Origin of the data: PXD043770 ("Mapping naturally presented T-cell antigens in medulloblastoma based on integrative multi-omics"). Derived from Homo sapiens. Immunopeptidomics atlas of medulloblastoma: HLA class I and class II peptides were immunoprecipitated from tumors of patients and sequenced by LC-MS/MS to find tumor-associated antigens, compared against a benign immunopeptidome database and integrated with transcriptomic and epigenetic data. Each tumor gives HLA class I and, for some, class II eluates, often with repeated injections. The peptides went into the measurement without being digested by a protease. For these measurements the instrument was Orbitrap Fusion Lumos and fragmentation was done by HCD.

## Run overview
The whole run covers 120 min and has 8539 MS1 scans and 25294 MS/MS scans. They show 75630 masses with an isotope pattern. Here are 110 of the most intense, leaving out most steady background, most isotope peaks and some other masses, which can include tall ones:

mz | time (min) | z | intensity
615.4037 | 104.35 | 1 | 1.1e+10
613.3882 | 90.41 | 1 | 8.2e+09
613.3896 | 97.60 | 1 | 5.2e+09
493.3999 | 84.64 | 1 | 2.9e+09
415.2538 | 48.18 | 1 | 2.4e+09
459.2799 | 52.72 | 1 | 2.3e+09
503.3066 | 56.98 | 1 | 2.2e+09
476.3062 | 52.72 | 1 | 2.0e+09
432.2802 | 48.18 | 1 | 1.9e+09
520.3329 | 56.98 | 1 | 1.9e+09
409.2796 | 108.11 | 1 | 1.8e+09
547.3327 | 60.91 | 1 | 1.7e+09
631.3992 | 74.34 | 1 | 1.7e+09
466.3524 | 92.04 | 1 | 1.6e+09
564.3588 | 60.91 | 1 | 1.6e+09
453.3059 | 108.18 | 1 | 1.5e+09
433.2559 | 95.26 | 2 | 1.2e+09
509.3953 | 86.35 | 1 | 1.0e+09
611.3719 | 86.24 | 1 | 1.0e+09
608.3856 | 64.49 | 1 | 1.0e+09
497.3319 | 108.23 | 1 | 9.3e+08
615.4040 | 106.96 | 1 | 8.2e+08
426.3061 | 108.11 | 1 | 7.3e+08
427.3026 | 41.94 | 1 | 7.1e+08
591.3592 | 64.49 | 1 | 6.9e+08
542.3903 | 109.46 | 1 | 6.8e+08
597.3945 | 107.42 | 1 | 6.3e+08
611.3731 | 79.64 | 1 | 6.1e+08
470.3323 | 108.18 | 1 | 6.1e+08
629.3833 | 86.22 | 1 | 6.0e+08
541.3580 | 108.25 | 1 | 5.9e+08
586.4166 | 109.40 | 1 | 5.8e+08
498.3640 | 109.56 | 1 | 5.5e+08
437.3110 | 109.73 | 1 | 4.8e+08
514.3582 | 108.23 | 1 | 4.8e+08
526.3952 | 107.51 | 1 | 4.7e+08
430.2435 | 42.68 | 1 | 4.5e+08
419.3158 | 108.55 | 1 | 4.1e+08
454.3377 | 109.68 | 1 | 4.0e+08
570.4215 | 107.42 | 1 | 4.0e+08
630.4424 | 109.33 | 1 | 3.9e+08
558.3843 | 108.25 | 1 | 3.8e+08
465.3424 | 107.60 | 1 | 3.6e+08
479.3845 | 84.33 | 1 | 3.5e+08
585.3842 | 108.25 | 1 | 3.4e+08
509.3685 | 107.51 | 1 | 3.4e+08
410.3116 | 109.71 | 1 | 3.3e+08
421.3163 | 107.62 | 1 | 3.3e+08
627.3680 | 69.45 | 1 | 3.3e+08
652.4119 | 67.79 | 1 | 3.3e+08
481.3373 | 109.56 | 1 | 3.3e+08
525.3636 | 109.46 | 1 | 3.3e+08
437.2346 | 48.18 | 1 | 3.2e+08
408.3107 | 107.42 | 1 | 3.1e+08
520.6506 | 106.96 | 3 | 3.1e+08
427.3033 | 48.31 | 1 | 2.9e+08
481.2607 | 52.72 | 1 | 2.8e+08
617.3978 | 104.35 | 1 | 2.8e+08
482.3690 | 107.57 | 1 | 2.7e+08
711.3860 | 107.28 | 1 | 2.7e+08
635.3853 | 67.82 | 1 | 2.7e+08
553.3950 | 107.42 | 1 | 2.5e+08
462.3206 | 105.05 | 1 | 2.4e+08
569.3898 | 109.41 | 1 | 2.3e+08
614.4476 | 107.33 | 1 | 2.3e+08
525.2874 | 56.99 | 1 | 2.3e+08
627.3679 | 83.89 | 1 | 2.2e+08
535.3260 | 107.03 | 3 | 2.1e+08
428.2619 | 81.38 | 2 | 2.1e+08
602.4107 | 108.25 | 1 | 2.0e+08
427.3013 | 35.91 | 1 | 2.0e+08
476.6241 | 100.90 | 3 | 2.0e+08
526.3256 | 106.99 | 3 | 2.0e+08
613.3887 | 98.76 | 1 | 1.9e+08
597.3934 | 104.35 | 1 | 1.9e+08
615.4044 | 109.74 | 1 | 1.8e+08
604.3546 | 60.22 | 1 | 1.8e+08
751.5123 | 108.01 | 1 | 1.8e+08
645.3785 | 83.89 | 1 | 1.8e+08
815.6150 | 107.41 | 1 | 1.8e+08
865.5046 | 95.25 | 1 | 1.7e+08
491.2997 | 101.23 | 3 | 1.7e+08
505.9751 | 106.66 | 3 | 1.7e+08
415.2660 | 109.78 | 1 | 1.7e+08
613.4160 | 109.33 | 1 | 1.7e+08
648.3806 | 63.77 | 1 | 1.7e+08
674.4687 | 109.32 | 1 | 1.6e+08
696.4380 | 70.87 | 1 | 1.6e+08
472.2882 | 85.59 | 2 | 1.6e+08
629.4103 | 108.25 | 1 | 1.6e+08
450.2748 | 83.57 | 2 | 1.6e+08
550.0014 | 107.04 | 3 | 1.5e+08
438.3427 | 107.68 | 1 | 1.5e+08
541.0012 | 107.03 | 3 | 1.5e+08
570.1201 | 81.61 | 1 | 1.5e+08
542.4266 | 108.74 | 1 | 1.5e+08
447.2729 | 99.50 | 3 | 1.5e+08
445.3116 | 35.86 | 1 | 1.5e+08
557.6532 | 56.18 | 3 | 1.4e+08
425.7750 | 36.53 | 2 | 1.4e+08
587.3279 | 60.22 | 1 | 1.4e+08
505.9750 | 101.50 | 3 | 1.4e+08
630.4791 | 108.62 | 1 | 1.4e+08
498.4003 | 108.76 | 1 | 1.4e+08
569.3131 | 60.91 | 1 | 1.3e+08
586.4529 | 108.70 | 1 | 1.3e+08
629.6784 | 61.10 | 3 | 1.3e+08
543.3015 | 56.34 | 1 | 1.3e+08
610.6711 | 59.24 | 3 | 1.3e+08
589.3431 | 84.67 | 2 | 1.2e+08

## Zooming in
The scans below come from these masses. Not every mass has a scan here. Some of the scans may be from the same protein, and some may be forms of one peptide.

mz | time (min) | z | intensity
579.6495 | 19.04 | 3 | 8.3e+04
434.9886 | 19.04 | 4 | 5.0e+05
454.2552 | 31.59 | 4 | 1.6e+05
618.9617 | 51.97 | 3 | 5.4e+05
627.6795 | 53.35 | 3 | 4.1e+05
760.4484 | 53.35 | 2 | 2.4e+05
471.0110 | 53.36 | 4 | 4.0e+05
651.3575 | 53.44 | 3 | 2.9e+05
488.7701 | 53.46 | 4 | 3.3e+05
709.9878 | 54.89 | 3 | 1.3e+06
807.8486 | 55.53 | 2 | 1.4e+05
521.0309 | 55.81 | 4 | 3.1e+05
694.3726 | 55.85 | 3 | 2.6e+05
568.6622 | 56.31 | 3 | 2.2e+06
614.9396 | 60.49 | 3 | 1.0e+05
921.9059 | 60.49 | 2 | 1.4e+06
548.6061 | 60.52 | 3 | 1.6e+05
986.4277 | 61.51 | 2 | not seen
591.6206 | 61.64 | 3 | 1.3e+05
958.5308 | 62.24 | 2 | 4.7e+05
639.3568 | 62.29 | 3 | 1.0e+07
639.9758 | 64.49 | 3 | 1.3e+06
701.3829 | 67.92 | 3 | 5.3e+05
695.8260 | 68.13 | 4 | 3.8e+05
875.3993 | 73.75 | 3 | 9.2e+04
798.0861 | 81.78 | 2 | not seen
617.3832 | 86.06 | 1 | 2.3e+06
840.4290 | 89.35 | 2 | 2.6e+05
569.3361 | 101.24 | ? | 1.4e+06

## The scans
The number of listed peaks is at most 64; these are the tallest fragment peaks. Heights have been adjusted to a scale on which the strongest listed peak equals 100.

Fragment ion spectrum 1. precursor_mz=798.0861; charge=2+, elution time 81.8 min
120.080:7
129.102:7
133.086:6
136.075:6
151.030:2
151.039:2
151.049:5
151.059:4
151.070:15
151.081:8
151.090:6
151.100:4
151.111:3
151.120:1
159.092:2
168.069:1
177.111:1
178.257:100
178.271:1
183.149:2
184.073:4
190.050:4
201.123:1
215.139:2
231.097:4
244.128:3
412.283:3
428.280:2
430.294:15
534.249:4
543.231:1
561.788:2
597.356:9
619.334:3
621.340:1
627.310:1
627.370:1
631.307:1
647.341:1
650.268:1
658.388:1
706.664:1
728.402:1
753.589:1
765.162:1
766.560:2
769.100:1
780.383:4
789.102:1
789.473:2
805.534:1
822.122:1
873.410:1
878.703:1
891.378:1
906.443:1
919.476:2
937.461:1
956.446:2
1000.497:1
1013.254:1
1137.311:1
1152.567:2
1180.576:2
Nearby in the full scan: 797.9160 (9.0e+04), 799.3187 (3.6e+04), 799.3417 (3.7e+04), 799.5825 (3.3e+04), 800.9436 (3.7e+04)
Labelled peaks: none made
Ranked matches: no reliable match

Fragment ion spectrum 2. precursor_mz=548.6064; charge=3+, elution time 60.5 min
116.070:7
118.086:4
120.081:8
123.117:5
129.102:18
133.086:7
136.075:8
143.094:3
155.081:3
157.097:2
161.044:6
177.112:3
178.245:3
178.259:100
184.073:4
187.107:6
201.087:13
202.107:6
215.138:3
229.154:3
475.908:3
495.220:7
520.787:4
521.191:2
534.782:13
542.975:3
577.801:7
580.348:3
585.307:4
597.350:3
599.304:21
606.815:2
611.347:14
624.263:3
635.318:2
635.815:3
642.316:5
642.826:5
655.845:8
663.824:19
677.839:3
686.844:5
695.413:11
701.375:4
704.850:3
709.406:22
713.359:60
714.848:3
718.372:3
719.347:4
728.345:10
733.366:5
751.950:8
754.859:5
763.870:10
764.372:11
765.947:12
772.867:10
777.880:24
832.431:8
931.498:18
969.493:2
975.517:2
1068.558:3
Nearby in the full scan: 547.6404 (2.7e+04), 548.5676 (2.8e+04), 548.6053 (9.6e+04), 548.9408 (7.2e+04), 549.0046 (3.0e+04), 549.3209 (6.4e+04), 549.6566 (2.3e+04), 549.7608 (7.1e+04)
Labelled peaks: a2 (129.102) | imm. Y (136.075) | b2 (157.097) | y2-H2O (201.087) | internal HELD (495.220) | b9++ (534.782) | b10++ (599.304) | b11++ (655.845) | y11-H2O++ (677.839) | y11++ (686.844) | b12-NH3++ (704.850) | b12++ (713.359) | b6 (719.347) | y13-H2O++ (763.870) | y13-H2O++ isotope (764.372) | y13++ (772.867) | b13++ (777.880) | b7 (832.431) | b8 (931.498) | b9 (1068.558)
Ranked matches:
  VGDYRQLVHELDEA, probability 99%

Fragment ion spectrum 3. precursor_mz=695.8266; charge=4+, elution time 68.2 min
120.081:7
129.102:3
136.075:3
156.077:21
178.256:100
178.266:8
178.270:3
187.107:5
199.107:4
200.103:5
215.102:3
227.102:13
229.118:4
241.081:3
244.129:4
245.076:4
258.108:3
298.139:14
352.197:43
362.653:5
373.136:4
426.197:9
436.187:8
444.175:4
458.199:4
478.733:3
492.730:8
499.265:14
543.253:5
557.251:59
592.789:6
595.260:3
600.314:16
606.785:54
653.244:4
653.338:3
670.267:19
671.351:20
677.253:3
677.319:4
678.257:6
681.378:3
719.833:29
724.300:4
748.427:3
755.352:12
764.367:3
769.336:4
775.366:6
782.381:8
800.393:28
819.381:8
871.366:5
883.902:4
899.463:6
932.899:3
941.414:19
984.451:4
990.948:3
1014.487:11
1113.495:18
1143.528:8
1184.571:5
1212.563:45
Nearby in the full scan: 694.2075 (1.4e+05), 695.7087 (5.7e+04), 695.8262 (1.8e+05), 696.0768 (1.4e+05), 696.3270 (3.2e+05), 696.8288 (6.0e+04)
Labelled peaks: imm. F (120.081) | y1 (156.077) | internal DV-CO (187.107) | internal PE-CO (199.107) | internal AQ (200.103) | internal DV (215.102) | internal PE (227.102) | internal EV (229.118) | internal ED (245.076) | internal QE (258.108) | internal PEA (298.139) | y3 (352.197) | b6++ (362.653) | internal QED (373.136) | internal PEAQ (426.197) | b7++ (436.187) | internal AQED (444.175) | b4 (458.199) | b8++ (492.730) | y4 (499.265) | b9++ (557.251) | b5 (595.260) | y5 (600.314) | b10++ (606.785) | y6-H2O (653.338) | internal PEAQED (670.267) | y6 (671.351) | b12++ (719.833) | b6 (724.300) | b13++ (755.352) | y7-H2O (782.381) | y7 (800.393) | b14++ (819.381) | b7 (871.366) | b15++ (883.902) | y8 (899.463) | b16-NH3++ (932.899) | b16++ (941.414) | b8 (984.451) | b17++ (990.948) | y9 (1014.487) | b9 (1113.495) | y10 (1143.528) | a10 (1184.571) | b10 (1212.563)
Ranked matches:
  REGDHEFLEVPEAQEDVEATFPVH, probability 99%

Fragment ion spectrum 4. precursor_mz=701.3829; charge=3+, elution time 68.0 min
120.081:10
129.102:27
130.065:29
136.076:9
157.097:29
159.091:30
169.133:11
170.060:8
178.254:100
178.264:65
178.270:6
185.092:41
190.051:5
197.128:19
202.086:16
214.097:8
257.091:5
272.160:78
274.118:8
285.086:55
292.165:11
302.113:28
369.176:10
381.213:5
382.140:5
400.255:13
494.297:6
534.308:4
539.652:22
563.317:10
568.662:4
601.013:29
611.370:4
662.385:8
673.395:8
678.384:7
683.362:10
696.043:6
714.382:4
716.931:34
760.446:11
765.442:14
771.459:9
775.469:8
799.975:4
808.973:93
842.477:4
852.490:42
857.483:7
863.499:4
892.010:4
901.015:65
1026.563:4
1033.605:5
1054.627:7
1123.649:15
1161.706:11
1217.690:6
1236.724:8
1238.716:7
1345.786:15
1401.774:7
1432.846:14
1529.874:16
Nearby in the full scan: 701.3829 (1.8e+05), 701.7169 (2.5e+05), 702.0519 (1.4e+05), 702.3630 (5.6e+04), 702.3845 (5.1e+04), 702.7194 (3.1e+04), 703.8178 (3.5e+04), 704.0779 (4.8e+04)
Labelled peaks: imm. Y (136.076) | y2-H2O (157.097) | imm. W (159.091) | internal PV-CO (169.133) | internal PS (185.092) | internal PV (197.128) | y3 (272.160) | a2 (274.118) | internal YK (292.165) | b2 (302.113) | internal PSPS (369.176) | internal PSPV (381.213) | y4 (400.255) | internal PSPVL (494.297) | y5 (563.317) | y16+++ (568.662) | y17+++ (601.013) | y6 (662.385) | y13++ (716.931) | y14++ (760.446) | y7 (775.469) | y15-H2O++ (799.975) | y15++ (808.973) | y16++ (852.490) | y17-H2O++ (892.010) | y17++ (901.015) | y10 (1123.649) | y11 (1236.724) | y13 (1432.846)
Ranked matches:
  WDPSPSPVLGYKIVYKPVG, probability 99%

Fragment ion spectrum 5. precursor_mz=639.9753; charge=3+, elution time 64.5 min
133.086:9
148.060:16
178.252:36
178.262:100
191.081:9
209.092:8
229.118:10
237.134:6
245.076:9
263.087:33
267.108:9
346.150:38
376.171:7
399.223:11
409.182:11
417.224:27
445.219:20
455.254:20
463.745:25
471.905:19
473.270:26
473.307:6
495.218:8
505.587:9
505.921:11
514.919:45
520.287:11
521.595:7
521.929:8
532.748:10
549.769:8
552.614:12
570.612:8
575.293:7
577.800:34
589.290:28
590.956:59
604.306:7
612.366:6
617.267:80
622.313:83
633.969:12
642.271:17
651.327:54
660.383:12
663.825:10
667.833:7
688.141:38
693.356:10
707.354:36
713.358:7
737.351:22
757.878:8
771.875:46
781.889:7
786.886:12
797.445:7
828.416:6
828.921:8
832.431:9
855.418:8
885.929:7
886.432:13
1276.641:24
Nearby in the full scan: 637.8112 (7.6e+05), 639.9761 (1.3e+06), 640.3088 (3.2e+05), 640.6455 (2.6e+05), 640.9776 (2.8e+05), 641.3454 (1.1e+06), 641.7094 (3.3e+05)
Labelled peaks: y1 (148.060) | b2-H2O (191.081) | b2 (209.092) | y2-H2O (245.076) | y2 (263.087) | b3 (346.150) | y3 (376.171) | internal HVGD (409.182) | a4 (417.224) | b4 (445.219) | internal HELD (495.218) | b9++ (532.748) | y14+++ (570.612) | b10++ (589.290) | b6 (617.267) | parent-H2O+++ (633.969) | y5 (642.271) | y10++ (651.327) | b12++ (707.354) | y12++ (737.351) | b13++ (771.875) | y13++ (786.886) | b14++ (828.416) | b14++ isotope (828.921) | y14++ (855.418) | b15++ (885.929) | b15++ isotope (886.432) | b11 (1276.641)
Ranked matches:
  (pyro)-QPHVGDYRQLVHELDE, probability 99%

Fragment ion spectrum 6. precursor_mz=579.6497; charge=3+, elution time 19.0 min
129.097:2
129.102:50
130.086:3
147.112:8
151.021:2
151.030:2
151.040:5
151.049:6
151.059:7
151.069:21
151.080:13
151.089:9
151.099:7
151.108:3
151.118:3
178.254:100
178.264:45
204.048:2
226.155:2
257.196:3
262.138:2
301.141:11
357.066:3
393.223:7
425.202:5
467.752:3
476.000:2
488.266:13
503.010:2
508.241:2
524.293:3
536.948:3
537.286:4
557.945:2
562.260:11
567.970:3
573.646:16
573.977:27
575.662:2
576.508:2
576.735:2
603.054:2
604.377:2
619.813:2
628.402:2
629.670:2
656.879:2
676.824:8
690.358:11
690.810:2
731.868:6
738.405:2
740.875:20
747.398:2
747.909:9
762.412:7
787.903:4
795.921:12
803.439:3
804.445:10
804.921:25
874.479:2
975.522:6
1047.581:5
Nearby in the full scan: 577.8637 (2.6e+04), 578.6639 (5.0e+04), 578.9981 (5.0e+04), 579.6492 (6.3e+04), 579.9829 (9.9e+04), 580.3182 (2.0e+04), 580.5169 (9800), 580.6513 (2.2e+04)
Labelled peaks: b2++ (129.102) | y1-NH3 (130.086) | y1 (147.112) | b2 (257.196) | y2 (262.138) | y6-H2O++ (393.223) | y3 (425.202) | b8++ (467.752) | y8++ (488.266) | b9++ (524.293) | y13+++ (536.948) | y13+++ isotope (537.286) | y4 (562.260) | parent-H2O+++ (573.646) | parent-NH3+++ (573.977) | b11++ (656.879) | y11++ (676.824) | y5 (690.358) | y12-H2O++ (731.868) | b12++ (738.405) | y12++ (740.875) | b6 (762.412) | b13++ (795.921) | y6 (803.439) | y13++ (804.921) | y7 (874.479) | y8 (975.522) | b9 (1047.581)
Ranked matches:
  KKKDFDTALKHYDK, probability 99%

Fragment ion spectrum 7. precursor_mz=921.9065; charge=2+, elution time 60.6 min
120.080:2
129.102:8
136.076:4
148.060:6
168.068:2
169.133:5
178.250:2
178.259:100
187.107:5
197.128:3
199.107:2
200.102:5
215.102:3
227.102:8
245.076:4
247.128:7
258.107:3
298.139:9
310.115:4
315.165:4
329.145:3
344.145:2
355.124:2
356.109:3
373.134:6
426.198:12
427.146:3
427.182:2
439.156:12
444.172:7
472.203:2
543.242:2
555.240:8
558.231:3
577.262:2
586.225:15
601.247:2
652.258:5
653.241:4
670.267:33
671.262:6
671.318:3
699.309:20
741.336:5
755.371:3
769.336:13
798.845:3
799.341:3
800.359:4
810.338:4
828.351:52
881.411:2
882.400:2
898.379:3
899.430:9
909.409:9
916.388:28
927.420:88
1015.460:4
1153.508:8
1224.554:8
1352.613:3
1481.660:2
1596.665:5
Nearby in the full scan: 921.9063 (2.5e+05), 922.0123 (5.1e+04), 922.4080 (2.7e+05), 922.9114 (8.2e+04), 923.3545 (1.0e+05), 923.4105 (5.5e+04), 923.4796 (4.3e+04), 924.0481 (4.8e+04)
Labelled peaks: imm. F (120.080) | y1 (148.060) | internal VP-CO (169.133) | internal DV-CO (187.107) | internal VP (197.128) | internal PE-CO (199.107) | internal AQ (200.102) | internal DV (215.102) | internal PE (227.102) | internal ED (245.076) | y2 (247.128) | internal QE (258.107) | internal PEA (298.139) | b3 (310.115) | internal EAQ (329.145) | y3-H2O (344.145) | internal QED-H2O (355.124) | internal QED (373.134) | internal PEAQ (426.198) | b4 (439.156) | internal AQED (444.172) | internal QEDV (472.203) | internal PEAQE (555.240) | a5 (558.231) | b10++ (577.262) | b5 (586.225) | y5-H2O (601.247) | internal PEAQED (670.267) | a6 (671.318) | b6 (699.309) | b13++ (741.336) | b14++ (798.845) | b14++ isotope (799.341) | a7 (800.359) | b7-H2O (810.338) | b7 (828.351) | y8-H2O (898.379) | a8 (899.430) | b8-H2O (909.409) | y8 (916.388) | b8 (927.420) | y9 (1015.460) | b10 (1153.508) | b11 (1224.554) | b12 (1352.613) | b13 (1481.660) | b14 (1596.665)
Ranked matches:
  GDHEFLEVPEAQEDVE, probability 99%

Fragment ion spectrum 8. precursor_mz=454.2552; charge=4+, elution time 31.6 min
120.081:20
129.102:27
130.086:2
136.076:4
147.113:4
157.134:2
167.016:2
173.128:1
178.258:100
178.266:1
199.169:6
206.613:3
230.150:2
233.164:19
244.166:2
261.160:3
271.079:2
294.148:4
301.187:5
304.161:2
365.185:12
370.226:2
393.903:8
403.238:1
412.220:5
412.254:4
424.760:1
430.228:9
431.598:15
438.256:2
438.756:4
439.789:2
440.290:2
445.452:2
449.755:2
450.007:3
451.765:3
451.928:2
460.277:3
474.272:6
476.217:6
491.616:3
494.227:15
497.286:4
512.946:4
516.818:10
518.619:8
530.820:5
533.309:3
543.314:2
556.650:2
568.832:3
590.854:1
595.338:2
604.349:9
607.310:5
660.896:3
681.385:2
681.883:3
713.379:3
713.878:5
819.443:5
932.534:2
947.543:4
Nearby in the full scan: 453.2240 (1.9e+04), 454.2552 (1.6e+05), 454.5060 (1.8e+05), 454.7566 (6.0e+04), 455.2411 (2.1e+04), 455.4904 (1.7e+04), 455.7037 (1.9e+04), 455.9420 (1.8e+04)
Labelled peaks: imm. F (120.081) | y1-H2O (129.102) | y1-NH3 (130.086) | imm. Y (136.076) | y1 (147.113) | y2-CH4SO (230.150) | a2 (233.164) | b2 (261.160) | y2 (294.148) | y3-CH4SO (301.187) | y5++ (304.161) | y3 (365.185) | b11+++ (403.238) | y4-CH4SO (430.228) | parent-CH4SO++++ (438.256) | parent-H2O++++ (449.755) | parent-H2O++++ isotope (450.007) | y4-H2O (476.217) | y4 (494.227) | y14+++ (518.619) | b9++ (533.309) | y5-CH4SO (543.314) | b10++ (568.832) | b11++ (604.349) | y5 (607.310) | b12++ (660.896) | y13++ (713.379) | y13++ isotope (713.878)
Ranked matches:
  FIKGYTRKAAALEAM(ox)K, probability 99%

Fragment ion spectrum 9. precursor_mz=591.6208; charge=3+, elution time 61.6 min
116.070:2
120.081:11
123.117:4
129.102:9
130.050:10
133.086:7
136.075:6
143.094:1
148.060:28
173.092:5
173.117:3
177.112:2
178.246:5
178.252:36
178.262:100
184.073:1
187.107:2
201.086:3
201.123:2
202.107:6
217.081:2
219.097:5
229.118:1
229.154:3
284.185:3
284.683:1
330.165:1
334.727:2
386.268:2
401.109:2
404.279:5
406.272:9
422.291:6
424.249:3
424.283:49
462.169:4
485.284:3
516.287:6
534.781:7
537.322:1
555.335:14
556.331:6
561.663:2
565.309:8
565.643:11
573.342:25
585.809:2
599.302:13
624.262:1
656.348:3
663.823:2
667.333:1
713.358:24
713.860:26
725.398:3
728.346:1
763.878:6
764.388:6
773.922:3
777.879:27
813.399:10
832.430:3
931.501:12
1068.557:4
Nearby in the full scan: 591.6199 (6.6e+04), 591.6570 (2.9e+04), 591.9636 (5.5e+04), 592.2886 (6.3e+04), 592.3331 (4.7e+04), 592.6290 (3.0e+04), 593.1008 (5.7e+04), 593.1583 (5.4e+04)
Compared with scan 2, this peptide measures about 129.04 Da heavier. Shared peaks include scan 2's b7, b8, b9, b9++, b10++, b12++ and b13++.
Labelled peaks: a2 (129.102) | y1-H2O (130.050) | imm. Y (136.075) | y1 (148.060) | y2-H2O (201.086) | y2 (219.097) | b9++ (534.781) | b10++ (599.302) | b12++ (713.358) | b12++ isotope (713.860) | b13++ (777.879) | b14++ (813.399) | b7 (832.430) | b8 (931.501) | b9 (1068.557)
Ranked matches:
  VGDYRQLVHELDEAE, probability 99%

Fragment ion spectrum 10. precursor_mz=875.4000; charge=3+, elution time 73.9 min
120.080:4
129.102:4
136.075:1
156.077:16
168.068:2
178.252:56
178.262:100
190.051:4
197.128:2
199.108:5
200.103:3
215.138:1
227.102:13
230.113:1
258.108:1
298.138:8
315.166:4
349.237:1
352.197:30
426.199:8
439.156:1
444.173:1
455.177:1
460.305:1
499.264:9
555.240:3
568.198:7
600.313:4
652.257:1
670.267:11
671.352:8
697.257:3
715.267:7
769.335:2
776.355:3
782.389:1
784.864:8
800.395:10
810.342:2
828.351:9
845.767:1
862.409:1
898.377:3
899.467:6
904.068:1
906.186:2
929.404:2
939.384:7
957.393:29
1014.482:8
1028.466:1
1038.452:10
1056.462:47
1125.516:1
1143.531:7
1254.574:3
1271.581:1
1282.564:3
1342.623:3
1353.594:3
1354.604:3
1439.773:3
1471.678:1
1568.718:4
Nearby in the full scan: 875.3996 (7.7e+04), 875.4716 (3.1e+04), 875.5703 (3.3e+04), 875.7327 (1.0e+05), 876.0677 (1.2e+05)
Relative to scan 3, this peptide measures about 156.10 Da lighter. The peaks in common include scan 3's y3, y4, y5, y6, y7, y8, y9 and y10. Shifted by that mass: that scan's b5 to 439.156 (b4 here), b6 to 568.198 (b5 here), b7 to 715.267 (b6 here), b8 to 828.351 (b7 here), b9 to 957.393 (b8 here).
Labelled peaks: imm. F (120.080) | y1 (156.077) | internal VP (197.128) | internal PE-CO (199.108) | internal AQ (200.103) | internal PE (227.102) | internal QE-CO (230.113) | internal QE (258.108) | internal PEA (298.138) | y3 (352.197) | internal PEAQ (426.199) | b4 (439.156) | internal AQED (444.173) | y4 (499.264) | internal PEAQE (555.240) | b5 (568.198) | y5 (600.313) | internal PEAQED (670.267) | y6 (671.352) | b6-H2O (697.257) | b6 (715.267) | y14-NH3++ (776.355) | y7-H2O (782.389) | y14++ (784.864) | y7 (800.395) | b7-H2O (810.342) | b7 (828.351) | y8 (899.467) | a8 (929.404) | b8-H2O (939.384) | b8 (957.393) | y9 (1014.482) | a9 (1028.466) | b9-H2O (1038.452) | b9 (1056.462) | y10-H2O (1125.516) | y10 (1143.531) | y11 (1271.581) | b11 (1282.564) | y12 (1342.623) | b12 (1353.594) | b12 isotope (1354.604) | y13 (1471.678) | y14 (1568.718)
Ranked matches:
  EGDHEFLEVPEAQEDVEATFPVH, probability 99%

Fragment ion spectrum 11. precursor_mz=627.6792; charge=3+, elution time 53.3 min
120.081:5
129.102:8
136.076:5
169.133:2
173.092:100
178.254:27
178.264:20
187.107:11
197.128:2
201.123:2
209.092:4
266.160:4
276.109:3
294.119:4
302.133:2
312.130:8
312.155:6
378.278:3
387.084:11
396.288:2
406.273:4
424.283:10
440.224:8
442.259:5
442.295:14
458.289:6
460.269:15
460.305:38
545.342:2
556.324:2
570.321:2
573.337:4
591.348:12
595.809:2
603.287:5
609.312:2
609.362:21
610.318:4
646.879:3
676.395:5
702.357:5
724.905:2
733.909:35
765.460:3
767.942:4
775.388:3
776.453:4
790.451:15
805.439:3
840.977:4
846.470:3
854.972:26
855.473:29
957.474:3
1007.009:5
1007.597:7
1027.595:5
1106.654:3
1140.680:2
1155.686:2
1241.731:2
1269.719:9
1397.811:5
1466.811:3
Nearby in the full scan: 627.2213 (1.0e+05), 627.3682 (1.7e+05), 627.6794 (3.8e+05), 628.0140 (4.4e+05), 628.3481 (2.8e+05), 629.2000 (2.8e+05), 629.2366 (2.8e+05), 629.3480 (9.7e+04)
Labelled peaks: imm. Y (136.076) | internal VP-CO (169.133) | y2 (173.092) | internal VP (197.128) | internal HK (266.160) | b3-H2O (294.119) | y3 (302.133) | b3 (312.130) | b4 (440.224) | b10++ (570.321) | b5 (603.287) | b12++ (676.395) | b6 (702.357) | b13-H2O++ (724.905) | b13++ (733.909) | y14-H2O++ (776.453) | b14++ (790.451) | b15++ (854.972) | y8 (855.473) | b13 (1466.811)
Ranked matches:
  SSHKYVPRAILVDLEPG, probability 99%

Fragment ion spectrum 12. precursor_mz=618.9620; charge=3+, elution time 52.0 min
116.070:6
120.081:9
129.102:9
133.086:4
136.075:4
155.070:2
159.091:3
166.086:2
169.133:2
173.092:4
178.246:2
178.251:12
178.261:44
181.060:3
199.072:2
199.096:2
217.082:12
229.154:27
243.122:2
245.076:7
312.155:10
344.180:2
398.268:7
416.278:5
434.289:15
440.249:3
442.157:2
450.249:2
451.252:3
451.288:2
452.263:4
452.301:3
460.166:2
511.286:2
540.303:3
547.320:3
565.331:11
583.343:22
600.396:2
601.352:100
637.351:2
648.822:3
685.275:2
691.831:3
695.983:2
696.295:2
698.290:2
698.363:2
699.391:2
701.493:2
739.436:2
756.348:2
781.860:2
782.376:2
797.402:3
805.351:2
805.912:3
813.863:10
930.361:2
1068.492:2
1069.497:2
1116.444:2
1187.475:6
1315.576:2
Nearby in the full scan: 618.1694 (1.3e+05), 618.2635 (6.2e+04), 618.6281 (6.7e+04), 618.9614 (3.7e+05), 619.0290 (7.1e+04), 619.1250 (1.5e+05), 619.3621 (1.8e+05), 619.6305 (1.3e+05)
Labelled peaks: imm. W (159.091) | a2 (217.082) | y2 (229.154) | b2 (245.076) | internal PVD (312.155) | y3 (344.180) | internal KPVD (440.249) | b4-H2O (442.157) | b4 (460.166) | y5 (540.303) | y11++ (648.822) | b6 (696.295) | y12++ (698.363) | y7 (739.436) | b13++ (756.348) | b14-NH3++ (805.351) | y14++ (805.912) | b14++ (813.863) | b8 (930.361) | b9 (1116.444) | b10 (1187.475) | b11 (1315.576)
Ranked matches:
  DENTVHM(ox)SWAKPVDPI, probability 99%

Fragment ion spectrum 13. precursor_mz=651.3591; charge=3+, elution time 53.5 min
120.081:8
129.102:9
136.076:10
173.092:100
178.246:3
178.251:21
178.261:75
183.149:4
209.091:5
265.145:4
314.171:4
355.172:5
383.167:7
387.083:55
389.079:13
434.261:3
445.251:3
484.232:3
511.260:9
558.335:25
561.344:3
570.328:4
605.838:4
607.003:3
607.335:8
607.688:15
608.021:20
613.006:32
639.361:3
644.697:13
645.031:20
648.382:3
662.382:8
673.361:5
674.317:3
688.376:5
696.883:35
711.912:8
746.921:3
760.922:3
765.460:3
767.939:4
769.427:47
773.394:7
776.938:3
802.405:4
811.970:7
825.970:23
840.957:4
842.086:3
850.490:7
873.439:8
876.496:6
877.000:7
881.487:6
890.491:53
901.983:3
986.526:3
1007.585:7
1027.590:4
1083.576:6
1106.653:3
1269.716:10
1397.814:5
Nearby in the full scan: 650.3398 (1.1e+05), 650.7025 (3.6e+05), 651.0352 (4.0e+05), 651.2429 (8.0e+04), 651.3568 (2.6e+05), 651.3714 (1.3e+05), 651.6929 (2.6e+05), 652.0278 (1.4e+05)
Compared with scan 11, the neutral mass is about 71.04 Da heavier. Recurring here: that scan's y2. Moved by the same mass, divided by the ion's charge: scan 11's b3 to 383.167 (b4 here), b4 to 511.260 (b5 here), b6 to 773.394 (b7 here), b10++ to 605.838 (b11++ here), b12++ to 711.912 (b13++ here).
Labelled peaks: imm. Y (136.076) | y2 (173.092) | a4 (355.172) | b4 (383.167) | b5 (511.260) | b11++ (605.838) | b12++ (662.382) | b13++ (711.912) | b14++ (769.427) | b7 (773.394) | y14-NH3++ (776.938) | b15++ (825.970) | b16-H2O++ (881.487) | b16++ (890.491)
Ranked matches:
  ASSHKYVPRAILVDLEPG, probability 99%
Likely co-fragmented peptide: ELRQRLAPLAEDVRGNL/3 at m/z 650.70, with y5 (558.335) | y6 (673.361) | y7 (802.405) | y8 (873.439) | y9 (986.526) | y10 (1083.576)

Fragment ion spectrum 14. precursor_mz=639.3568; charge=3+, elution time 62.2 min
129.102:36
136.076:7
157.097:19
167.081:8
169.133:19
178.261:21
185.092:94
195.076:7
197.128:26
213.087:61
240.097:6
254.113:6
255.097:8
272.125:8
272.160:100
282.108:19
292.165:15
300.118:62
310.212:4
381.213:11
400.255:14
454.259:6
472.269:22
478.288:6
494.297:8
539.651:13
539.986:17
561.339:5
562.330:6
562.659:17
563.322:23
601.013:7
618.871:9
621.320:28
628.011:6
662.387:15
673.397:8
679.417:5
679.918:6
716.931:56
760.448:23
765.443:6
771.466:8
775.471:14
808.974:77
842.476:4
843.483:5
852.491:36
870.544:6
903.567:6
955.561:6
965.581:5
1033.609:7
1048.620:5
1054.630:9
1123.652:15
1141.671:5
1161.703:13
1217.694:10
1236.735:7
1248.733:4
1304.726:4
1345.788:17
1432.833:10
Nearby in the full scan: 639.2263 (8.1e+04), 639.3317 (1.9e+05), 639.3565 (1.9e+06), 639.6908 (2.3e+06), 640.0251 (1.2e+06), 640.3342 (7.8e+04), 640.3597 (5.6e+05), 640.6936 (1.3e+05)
Against scan 4, this peptide measures about 186.08 Da lighter. Shared peaks include scan 4's y7, y10, y11, y13++, y14++, y15++, y16++ and y17+++.
Labelled peaks: imm. Y (136.076) | y2-H2O (157.097) | internal PV-CO (169.133) | a2 (185.092) | b2-H2O (195.076) | internal PV (197.128) | b2 (213.087) | a3 (272.125) | y3 (272.160) | b3-H2O (282.108) | internal YK (292.165) | b3 (300.118) | internal PVL (310.212) | internal PSPV (381.213) | y4 (400.255) | internal PSPVL (494.297) | y15+++ (539.651) | y15+++ isotope (539.986) | y10++ (562.330) | y5 (563.322) | y17+++ (601.013) | y11++ (618.871) | y6 (662.387) | y13++ (716.931) | y14++ (760.448) | y7 (775.471) | y15++ (808.974) | y16-H2O++ (843.483) | y16++ (852.491) | y8 (903.567) | y10 (1123.652) | y11 (1236.735)
Ranked matches:
  DPSPSPVLGYKIVYKPVG, probability 99%

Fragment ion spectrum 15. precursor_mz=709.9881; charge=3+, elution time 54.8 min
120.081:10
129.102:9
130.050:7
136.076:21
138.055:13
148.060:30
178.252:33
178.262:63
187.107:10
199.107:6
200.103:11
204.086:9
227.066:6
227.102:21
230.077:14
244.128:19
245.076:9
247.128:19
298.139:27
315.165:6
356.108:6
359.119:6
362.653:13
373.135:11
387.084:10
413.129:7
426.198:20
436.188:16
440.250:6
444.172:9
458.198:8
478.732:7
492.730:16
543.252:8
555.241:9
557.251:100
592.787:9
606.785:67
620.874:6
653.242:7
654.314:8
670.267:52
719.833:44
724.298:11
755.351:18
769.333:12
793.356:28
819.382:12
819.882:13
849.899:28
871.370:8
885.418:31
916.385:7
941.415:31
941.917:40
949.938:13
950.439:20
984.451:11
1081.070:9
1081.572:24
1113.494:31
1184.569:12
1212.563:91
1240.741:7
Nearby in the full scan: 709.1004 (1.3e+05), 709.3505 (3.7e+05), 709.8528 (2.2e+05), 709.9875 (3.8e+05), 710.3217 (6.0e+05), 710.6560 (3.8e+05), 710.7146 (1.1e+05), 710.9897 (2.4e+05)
Against scan 7, this peptide measures about 285.14 Da heavier. Shared peaks include scan 7's y1, y2 and y8. Shifted by that mass: that scan's b4 to 724.298 (b6 here), b5 to 871.370 (b7 here), b6 to 984.451 (b8 here), b7 to 1113.494 (b9 here), b8 to 1212.563 (b10 here).
Labelled peaks: imm. F (120.081) | y1-H2O (130.050) | y1 (148.060) | internal PE-CO (199.107) | internal AQ (200.103) | internal ED-H2O (227.066) | internal PE (227.102) | internal ED (245.076) | y2 (247.128) | internal PEA (298.139) | b6++ (362.653) | internal QED (373.135) | internal PEAQ (426.198) | b7++ (436.188) | internal AQED (444.172) | b4 (458.198) | b8++ (492.730) | internal PEAQE (555.241) | b9++ (557.251) | b10++ (606.785) | internal PEAQED (670.267) | b12++ (719.833) | b6 (724.298) | b13++ (755.351) | b14++ (819.382) | b14++ isotope (819.882) | b7 (871.370) | y8 (916.385) | b16++ (941.415) | b16++ isotope (941.917) | b8 (984.451) | b9 (1113.494) | a10 (1184.569) | b10 (1212.563)
Ranked matches:
  REGDHEFLEVPEAQEDVE, probability 99%

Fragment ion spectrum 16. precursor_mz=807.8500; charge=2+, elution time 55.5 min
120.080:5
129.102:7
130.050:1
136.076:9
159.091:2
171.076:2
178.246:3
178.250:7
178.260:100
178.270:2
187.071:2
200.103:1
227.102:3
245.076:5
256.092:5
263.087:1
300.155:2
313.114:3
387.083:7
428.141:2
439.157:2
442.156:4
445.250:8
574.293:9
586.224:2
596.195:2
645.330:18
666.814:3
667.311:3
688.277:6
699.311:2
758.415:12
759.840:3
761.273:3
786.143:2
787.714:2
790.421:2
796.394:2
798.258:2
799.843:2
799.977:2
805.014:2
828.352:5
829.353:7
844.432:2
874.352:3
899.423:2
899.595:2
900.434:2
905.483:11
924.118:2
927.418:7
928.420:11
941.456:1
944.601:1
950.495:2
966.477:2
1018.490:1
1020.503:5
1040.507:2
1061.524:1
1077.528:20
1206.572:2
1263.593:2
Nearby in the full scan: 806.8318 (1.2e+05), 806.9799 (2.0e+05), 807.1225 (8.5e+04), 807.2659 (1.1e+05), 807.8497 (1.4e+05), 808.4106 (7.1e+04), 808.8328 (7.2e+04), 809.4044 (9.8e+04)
Relative to scan 7, this peptide measures about 228.11 Da lighter. Shared peaks include scan 7's b4, b5, b6, b7 and b8. Shifted by that mass: that scan's y8 to 688.277 (y6 here).
Labelled peaks: imm. F (120.080) | y2-H2O (245.076) | y2 (263.087) | b4 (439.157) | b5 (586.224) | y6 (688.277) | b6 (699.311) | b7 (828.352) | a8 (899.423) | a8 isotope (900.434) | b8 (927.418)
Ranked matches:
  GDHEFLEVPEAQED, probability 90%

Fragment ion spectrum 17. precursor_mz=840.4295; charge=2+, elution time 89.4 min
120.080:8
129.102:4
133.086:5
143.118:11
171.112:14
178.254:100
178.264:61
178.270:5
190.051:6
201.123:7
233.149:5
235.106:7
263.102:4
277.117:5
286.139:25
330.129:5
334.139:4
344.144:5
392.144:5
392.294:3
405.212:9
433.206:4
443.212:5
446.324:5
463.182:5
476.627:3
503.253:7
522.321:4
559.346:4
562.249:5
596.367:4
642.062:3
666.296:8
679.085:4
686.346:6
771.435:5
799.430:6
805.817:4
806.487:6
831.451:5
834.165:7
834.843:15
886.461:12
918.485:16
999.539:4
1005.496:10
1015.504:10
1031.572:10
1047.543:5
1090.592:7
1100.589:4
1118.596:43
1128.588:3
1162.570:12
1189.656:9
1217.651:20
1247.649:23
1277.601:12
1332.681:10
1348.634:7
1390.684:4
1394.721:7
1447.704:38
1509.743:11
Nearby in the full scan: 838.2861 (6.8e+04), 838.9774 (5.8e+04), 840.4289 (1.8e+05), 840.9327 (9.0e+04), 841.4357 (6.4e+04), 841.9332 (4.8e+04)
Labelled peaks: imm. F (120.080) | a2 (143.118) | b2 (171.112) | y2 (233.149) | b3 (286.139) | internal VDD (330.129) | internal ADF (334.139) | internal DDL (344.144) | internal DFE (392.144) | a4 (405.212) | b4 (433.206) | internal IVDD (443.212) | internal ADFE (463.182) | b9++ (503.253) | b5 (562.249) | y7 (831.451) | y8 (918.485) | b9 (1005.496) | y9 (1031.572) | a11 (1189.656) | b11 (1217.651) | y11 (1247.649) | b12 (1332.681) | y12 (1394.721) | b13 (1447.704) | y13 (1509.743)
Ranked matches:
  VADFESLSRIVDDLT, probability 99%

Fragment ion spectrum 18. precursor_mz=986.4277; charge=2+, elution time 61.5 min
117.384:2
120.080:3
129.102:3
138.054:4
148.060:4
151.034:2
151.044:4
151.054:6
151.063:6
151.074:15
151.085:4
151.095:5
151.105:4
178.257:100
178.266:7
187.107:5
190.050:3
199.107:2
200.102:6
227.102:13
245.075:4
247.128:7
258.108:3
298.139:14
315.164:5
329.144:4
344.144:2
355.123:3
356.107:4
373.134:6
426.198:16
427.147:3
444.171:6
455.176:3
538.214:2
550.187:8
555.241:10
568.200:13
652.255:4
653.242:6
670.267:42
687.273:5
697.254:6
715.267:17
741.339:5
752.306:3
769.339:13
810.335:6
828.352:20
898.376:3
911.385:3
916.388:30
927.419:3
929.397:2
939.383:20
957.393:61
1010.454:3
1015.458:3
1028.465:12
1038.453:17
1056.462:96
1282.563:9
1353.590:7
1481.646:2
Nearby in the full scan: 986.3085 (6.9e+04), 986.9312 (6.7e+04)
Against scan 7, the neutral mass is about 129.04 Da heavier. Recurring here: scan 7's y1, y2, y8 and y9. Shifted by that mass: that scan's b4 to 568.200 (b5 here), b5 to 715.267 (b6 here), b6 to 828.352 (b7 here), b7 to 957.393 (b8 here), b8 to 1056.462 (b9 here).
Labelled peaks: imm. F (120.080) | y1 (148.060) | internal PE-CO (199.107) | internal AQ (200.102) | internal PE (227.102) | internal ED (245.075) | y2 (247.128) | internal QE (258.108) | internal PEA (298.139) | internal EAQ (329.144) | y3-H2O (344.144) | internal QED-H2O (355.123) | internal QED (373.134) | internal PEAQ (426.198) | internal AQED (444.171) | b5-H2O (550.187) | internal PEAQE (555.241) | b5 (568.200) | internal PEAQED (670.267) | a6 (687.273) | b6-H2O (697.254) | b6 (715.267) | b7-H2O (810.335) | b7 (828.352) | y8-H2O (898.376) | y8 (916.388) | a8 (929.397) | b8-H2O (939.383) | b8 (957.393) | y9 (1015.458) | a9 (1028.465) | b9-H2O (1038.453) | b9 (1056.462) | b11 (1282.563) | b12 (1353.590) | b13 (1481.646)
Ranked matches:
  EGDHEFLEVPEAQEDVE, probability 99%

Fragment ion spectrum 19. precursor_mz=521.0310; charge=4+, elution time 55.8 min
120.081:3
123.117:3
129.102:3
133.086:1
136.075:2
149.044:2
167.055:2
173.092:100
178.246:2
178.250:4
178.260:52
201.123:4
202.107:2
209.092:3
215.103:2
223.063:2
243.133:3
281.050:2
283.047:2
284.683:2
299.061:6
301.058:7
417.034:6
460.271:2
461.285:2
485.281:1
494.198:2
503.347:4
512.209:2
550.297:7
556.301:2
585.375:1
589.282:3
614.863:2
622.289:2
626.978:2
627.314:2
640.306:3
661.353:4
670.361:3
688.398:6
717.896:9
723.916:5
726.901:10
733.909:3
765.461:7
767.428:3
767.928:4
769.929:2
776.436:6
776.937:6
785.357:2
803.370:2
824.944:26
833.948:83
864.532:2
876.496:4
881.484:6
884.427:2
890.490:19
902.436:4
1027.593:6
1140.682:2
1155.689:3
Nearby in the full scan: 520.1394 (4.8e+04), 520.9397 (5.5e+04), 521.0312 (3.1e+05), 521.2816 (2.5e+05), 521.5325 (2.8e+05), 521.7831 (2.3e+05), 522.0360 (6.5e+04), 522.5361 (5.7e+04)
Compared with scan 13, the neutral mass is about 129.04 Da heavier. Recurring here: that scan's y2. Moved by the same mass, divided by the ion's charge: scan 13's b4 to 512.209 (b5 here), b5 to 640.306 (b6 here), b7 to 902.436 (b8 here), b11++ to 670.361 (b12++ here), b12++ to 726.901 (b13++ here).
Labelled peaks: imm. Y (136.075) | y2 (173.092) | internal VD (215.103) | internal LE (243.133) | b5-H2O (494.198) | b5 (512.209) | b15+++ (556.301) | b6-H2O (622.289) | b6 (640.306) | b12-H2O++ (661.353) | b12++ (670.361) | b13-H2O++ (717.896) | b13++ (726.901) | b14-H2O++ (767.428) | b14-NH3++ (767.928) | b14++ (776.436) | y14-NH3++ (776.937) | b7-H2O (785.357) | b7 (803.370) | b15-H2O++ (824.944) | b15++ (833.948) | b16-H2O++ (881.484) | b8-H2O (884.427) | b16++ (890.490) | b8 (902.436)
Ranked matches:
  EASSHKYVPRAILVDLEPG, probability 99%

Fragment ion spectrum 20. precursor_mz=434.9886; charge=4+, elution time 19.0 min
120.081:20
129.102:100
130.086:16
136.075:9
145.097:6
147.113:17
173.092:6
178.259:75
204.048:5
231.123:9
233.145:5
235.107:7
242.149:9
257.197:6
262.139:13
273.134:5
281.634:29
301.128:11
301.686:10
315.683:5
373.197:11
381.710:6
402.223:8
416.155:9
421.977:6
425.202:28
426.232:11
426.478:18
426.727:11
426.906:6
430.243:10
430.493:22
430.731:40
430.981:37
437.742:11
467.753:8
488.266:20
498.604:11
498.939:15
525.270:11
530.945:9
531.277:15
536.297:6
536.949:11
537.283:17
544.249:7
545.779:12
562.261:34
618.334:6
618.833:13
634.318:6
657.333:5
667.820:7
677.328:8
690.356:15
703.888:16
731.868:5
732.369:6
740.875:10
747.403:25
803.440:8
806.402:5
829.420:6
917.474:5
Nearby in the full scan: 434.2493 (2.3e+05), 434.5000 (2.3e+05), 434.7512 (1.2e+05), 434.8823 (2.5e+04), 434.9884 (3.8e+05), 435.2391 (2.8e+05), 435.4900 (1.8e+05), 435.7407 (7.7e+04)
Same neutral mass as scan 6, at another charge and at about the same time. Shared peaks include scan 6's y2, y3, y4, y5, y6, y8++, y12++ and y13+++.
Labelled peaks: imm. F (120.081) | b2++ (129.102) | y1-NH3 (130.086) | imm. Y (136.075) | internal TA-CO (145.097) | y1 (147.113) | internal TA (173.092) | b4-NH3++ (242.149) | b2 (257.197) | y2 (262.139) | internal HY-CO (273.134) | y4++ (281.634) | internal HY (301.128) | b5-NH3++ (315.683) | b6-NH3++ (373.197) | b6++ (381.710) | y6++ (402.223) | internal HYD (416.155) | y3 (425.202) | parent-NH3++++ (430.731) | parent-NH3++++ isotope (430.981) | y7++ (437.742) | b8++ (467.753) | y8++ (488.266) | b13+++ (530.945) | b13+++ isotope (531.277) | y13+++ (536.949) | y13+++ isotope (537.283) | y4-H2O (544.249) | y9++ (545.779) | y4 (562.261) | y11-H2O++ (667.820) | y5 (690.356) | y12-H2O++ (731.868) | y12-H2O++ isotope (732.369) | y12++ (740.875) | y6 (803.440) | b8-NH3 (917.474)
Ranked matches:
  KKKDFDTALKHYDK, probability 99%

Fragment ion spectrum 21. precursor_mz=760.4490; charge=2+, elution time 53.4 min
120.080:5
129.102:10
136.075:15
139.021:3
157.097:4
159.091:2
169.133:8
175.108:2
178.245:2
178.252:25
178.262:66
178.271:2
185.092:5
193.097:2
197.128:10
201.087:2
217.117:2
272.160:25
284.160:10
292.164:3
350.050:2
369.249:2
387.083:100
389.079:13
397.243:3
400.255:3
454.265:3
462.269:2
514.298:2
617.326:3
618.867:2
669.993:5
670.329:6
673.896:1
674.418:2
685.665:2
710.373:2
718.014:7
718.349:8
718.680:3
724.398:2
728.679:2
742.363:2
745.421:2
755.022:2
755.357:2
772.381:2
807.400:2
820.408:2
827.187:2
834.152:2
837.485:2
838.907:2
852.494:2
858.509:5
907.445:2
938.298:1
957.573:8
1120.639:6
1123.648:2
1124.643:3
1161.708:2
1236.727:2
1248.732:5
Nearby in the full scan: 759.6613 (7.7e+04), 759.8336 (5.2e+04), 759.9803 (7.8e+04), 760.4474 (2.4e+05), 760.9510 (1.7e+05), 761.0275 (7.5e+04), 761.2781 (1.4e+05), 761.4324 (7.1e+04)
Against scan 14, this peptide measures about 396.17 Da lighter. Recurring here: scan 14's y3, y4, y10, y11 and y11++.
Labelled peaks: imm. Y (136.075) | a2 (157.097) | y2 (175.108) | b2 (185.092) | y3 (272.160) | b3 (284.160) | a4 (369.249) | b4 (397.243) | y4 (400.255) | b5 (454.265) | internal LGYK (462.269) | b6 (617.326) | y11++ (618.867) | b7 (745.421) | b8 (858.509) | b9 (957.573) | b10 (1120.639) | y10 (1123.648) | y10 isotope (1124.643) | y11 (1236.727) | b11 (1248.732)
Ranked matches:
  SPVLGYKIVYKPVG, probability 99%

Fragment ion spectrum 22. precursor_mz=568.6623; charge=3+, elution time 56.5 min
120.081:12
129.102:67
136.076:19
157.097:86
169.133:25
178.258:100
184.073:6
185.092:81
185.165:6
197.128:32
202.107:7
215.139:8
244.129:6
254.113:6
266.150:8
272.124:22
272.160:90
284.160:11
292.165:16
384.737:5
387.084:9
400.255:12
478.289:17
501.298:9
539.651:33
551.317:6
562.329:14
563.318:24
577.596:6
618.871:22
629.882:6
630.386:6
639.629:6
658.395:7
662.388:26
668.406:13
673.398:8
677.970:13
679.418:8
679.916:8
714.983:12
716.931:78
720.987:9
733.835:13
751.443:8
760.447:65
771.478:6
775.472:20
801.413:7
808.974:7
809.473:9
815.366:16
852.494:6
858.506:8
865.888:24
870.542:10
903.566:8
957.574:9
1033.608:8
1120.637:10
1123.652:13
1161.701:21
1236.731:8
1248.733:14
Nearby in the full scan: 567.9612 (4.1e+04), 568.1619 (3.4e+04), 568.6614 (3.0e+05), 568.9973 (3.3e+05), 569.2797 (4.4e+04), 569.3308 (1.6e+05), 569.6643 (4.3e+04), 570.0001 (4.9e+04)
Against scan 21, this peptide measures about 184.08 Da heavier. Recurring here: that scan's b2, y3, y4, y10, y11 and y11++. Moved by the same mass: that scan's b6 to 801.413 (b8 here).
Labelled peaks: imm. Y (136.076) | a2 (157.097) | internal PV-CO (169.133) | b2 (185.092) | internal PV (197.128) | a3 (244.129) | b3-H2O (254.113) | internal SPV-H2O (266.150) | b3 (272.124) | y3 (272.160) | internal SPV (284.160) | internal YK (292.165) | y4 (400.255) | y13+++ (478.289) | y15+++ (539.651) | internal PSPVLG (551.317) | y10++ (562.329) | y5 (563.318) | y11++ (618.871) | internal PVLGYK (658.395) | y6 (662.388) | y12++ (668.406) | y13++ (716.931) | y14-H2O++ (751.443) | y14++ (760.447) | y7 (775.472) | b8 (801.413) | y15++ (808.974) | y15++ isotope (809.473) | parent++ (852.494) | y8 (903.566) | y10 (1123.652) | y11 (1236.731)
Ranked matches:
  SPSPVLGYKIVYKPVG, probability 99%

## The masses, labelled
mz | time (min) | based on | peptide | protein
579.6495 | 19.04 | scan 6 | KKKDFDTALKHYDK | STIP1
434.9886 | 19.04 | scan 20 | KKKDFDTALKHYDK | STIP1
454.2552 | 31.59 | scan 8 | FIKGYTRKAAALEAM(ox)K | STIP1
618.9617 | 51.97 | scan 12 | DENTVHM(ox)SWAKPVDPI | COL12A1
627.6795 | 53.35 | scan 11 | SSHKYVPRAILVDLEPG | TUBB3
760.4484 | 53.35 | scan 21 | SPVLGYKIVYKPVG | COL12A1
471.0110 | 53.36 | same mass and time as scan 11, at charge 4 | SSHKYVPRAILVDLEPG | TUBB3
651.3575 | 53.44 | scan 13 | ASSHKYVPRAILVDLEPG | TUBB3
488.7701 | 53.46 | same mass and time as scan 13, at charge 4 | ASSHKYVPRAILVDLEPG | TUBB3
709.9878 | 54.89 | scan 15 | REGDHEFLEVPEAQEDVE | A1BG
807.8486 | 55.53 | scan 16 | GDHEFLEVPEAQED | A1BG
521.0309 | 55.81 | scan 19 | EASSHKYVPRAILVDLEPG | TUBB3
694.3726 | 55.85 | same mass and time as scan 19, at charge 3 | EASSHKYVPRAILVDLEPG | TUBB3
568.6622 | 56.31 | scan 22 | SPSPVLGYKIVYKPVG | COL12A1
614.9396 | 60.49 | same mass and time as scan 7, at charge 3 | GDHEFLEVPEAQEDVE | A1BG
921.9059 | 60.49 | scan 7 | GDHEFLEVPEAQEDVE | A1BG
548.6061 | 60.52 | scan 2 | VGDYRQLVHELDEA | PSME1
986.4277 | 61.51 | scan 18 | EGDHEFLEVPEAQEDVE | A1BG
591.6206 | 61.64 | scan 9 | VGDYRQLVHELDEAE | PSME1
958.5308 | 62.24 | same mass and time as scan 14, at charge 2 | DPSPSPVLGYKIVYKPVG | COL12A1
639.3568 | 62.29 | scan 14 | DPSPSPVLGYKIVYKPVG | COL12A1
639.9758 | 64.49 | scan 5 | (pyro)-QPHVGDYRQLVHELDE | PSME1
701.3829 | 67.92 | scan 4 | WDPSPSPVLGYKIVYKPVG | COL12A1
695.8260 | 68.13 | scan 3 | REGDHEFLEVPEAQEDVEATFPVH | A1BG
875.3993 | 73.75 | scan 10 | EGDHEFLEVPEAQEDVEATFPVH | A1BG
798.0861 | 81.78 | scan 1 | no label | -
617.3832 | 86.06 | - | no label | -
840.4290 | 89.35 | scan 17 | VADFESLSRIVDDLT | COL12A1
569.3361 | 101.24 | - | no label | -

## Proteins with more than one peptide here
- Scans 2, 5 and 9: 3 peptides of Proteasome activator complex subunit 1 (PSME1, Q06323). These scans cover residues 191-208 of its 249 residues.
- Scans 3, 7, 10, 15, 16 and 18: 6 peptides of Alpha-1B-glycoprotein (A1BG, P04217). These scans cover residues 152-175 of its 495 residues.
- Scans 4, 12, 14, 17, 21 and 22: 6 peptides of Collagen alpha-1(XII) chain (COL12A1, Q99715). These scans cover residues 37-52, 1358-1372 and 2136-2154 of its 3063 residues.
- Scans 6, 8 and 20: 2 peptides of Stress-induced-phosphoprotein 1 (STIP1, P31948). These scans cover residues 237-250 and 427-442 of its 543 residues.
- Scans 11, 13 and 19: 3 peptides of Tubulin beta-3 chain (TUBB3, Q13509). These scans cover residues 53-71 of its 450 residues.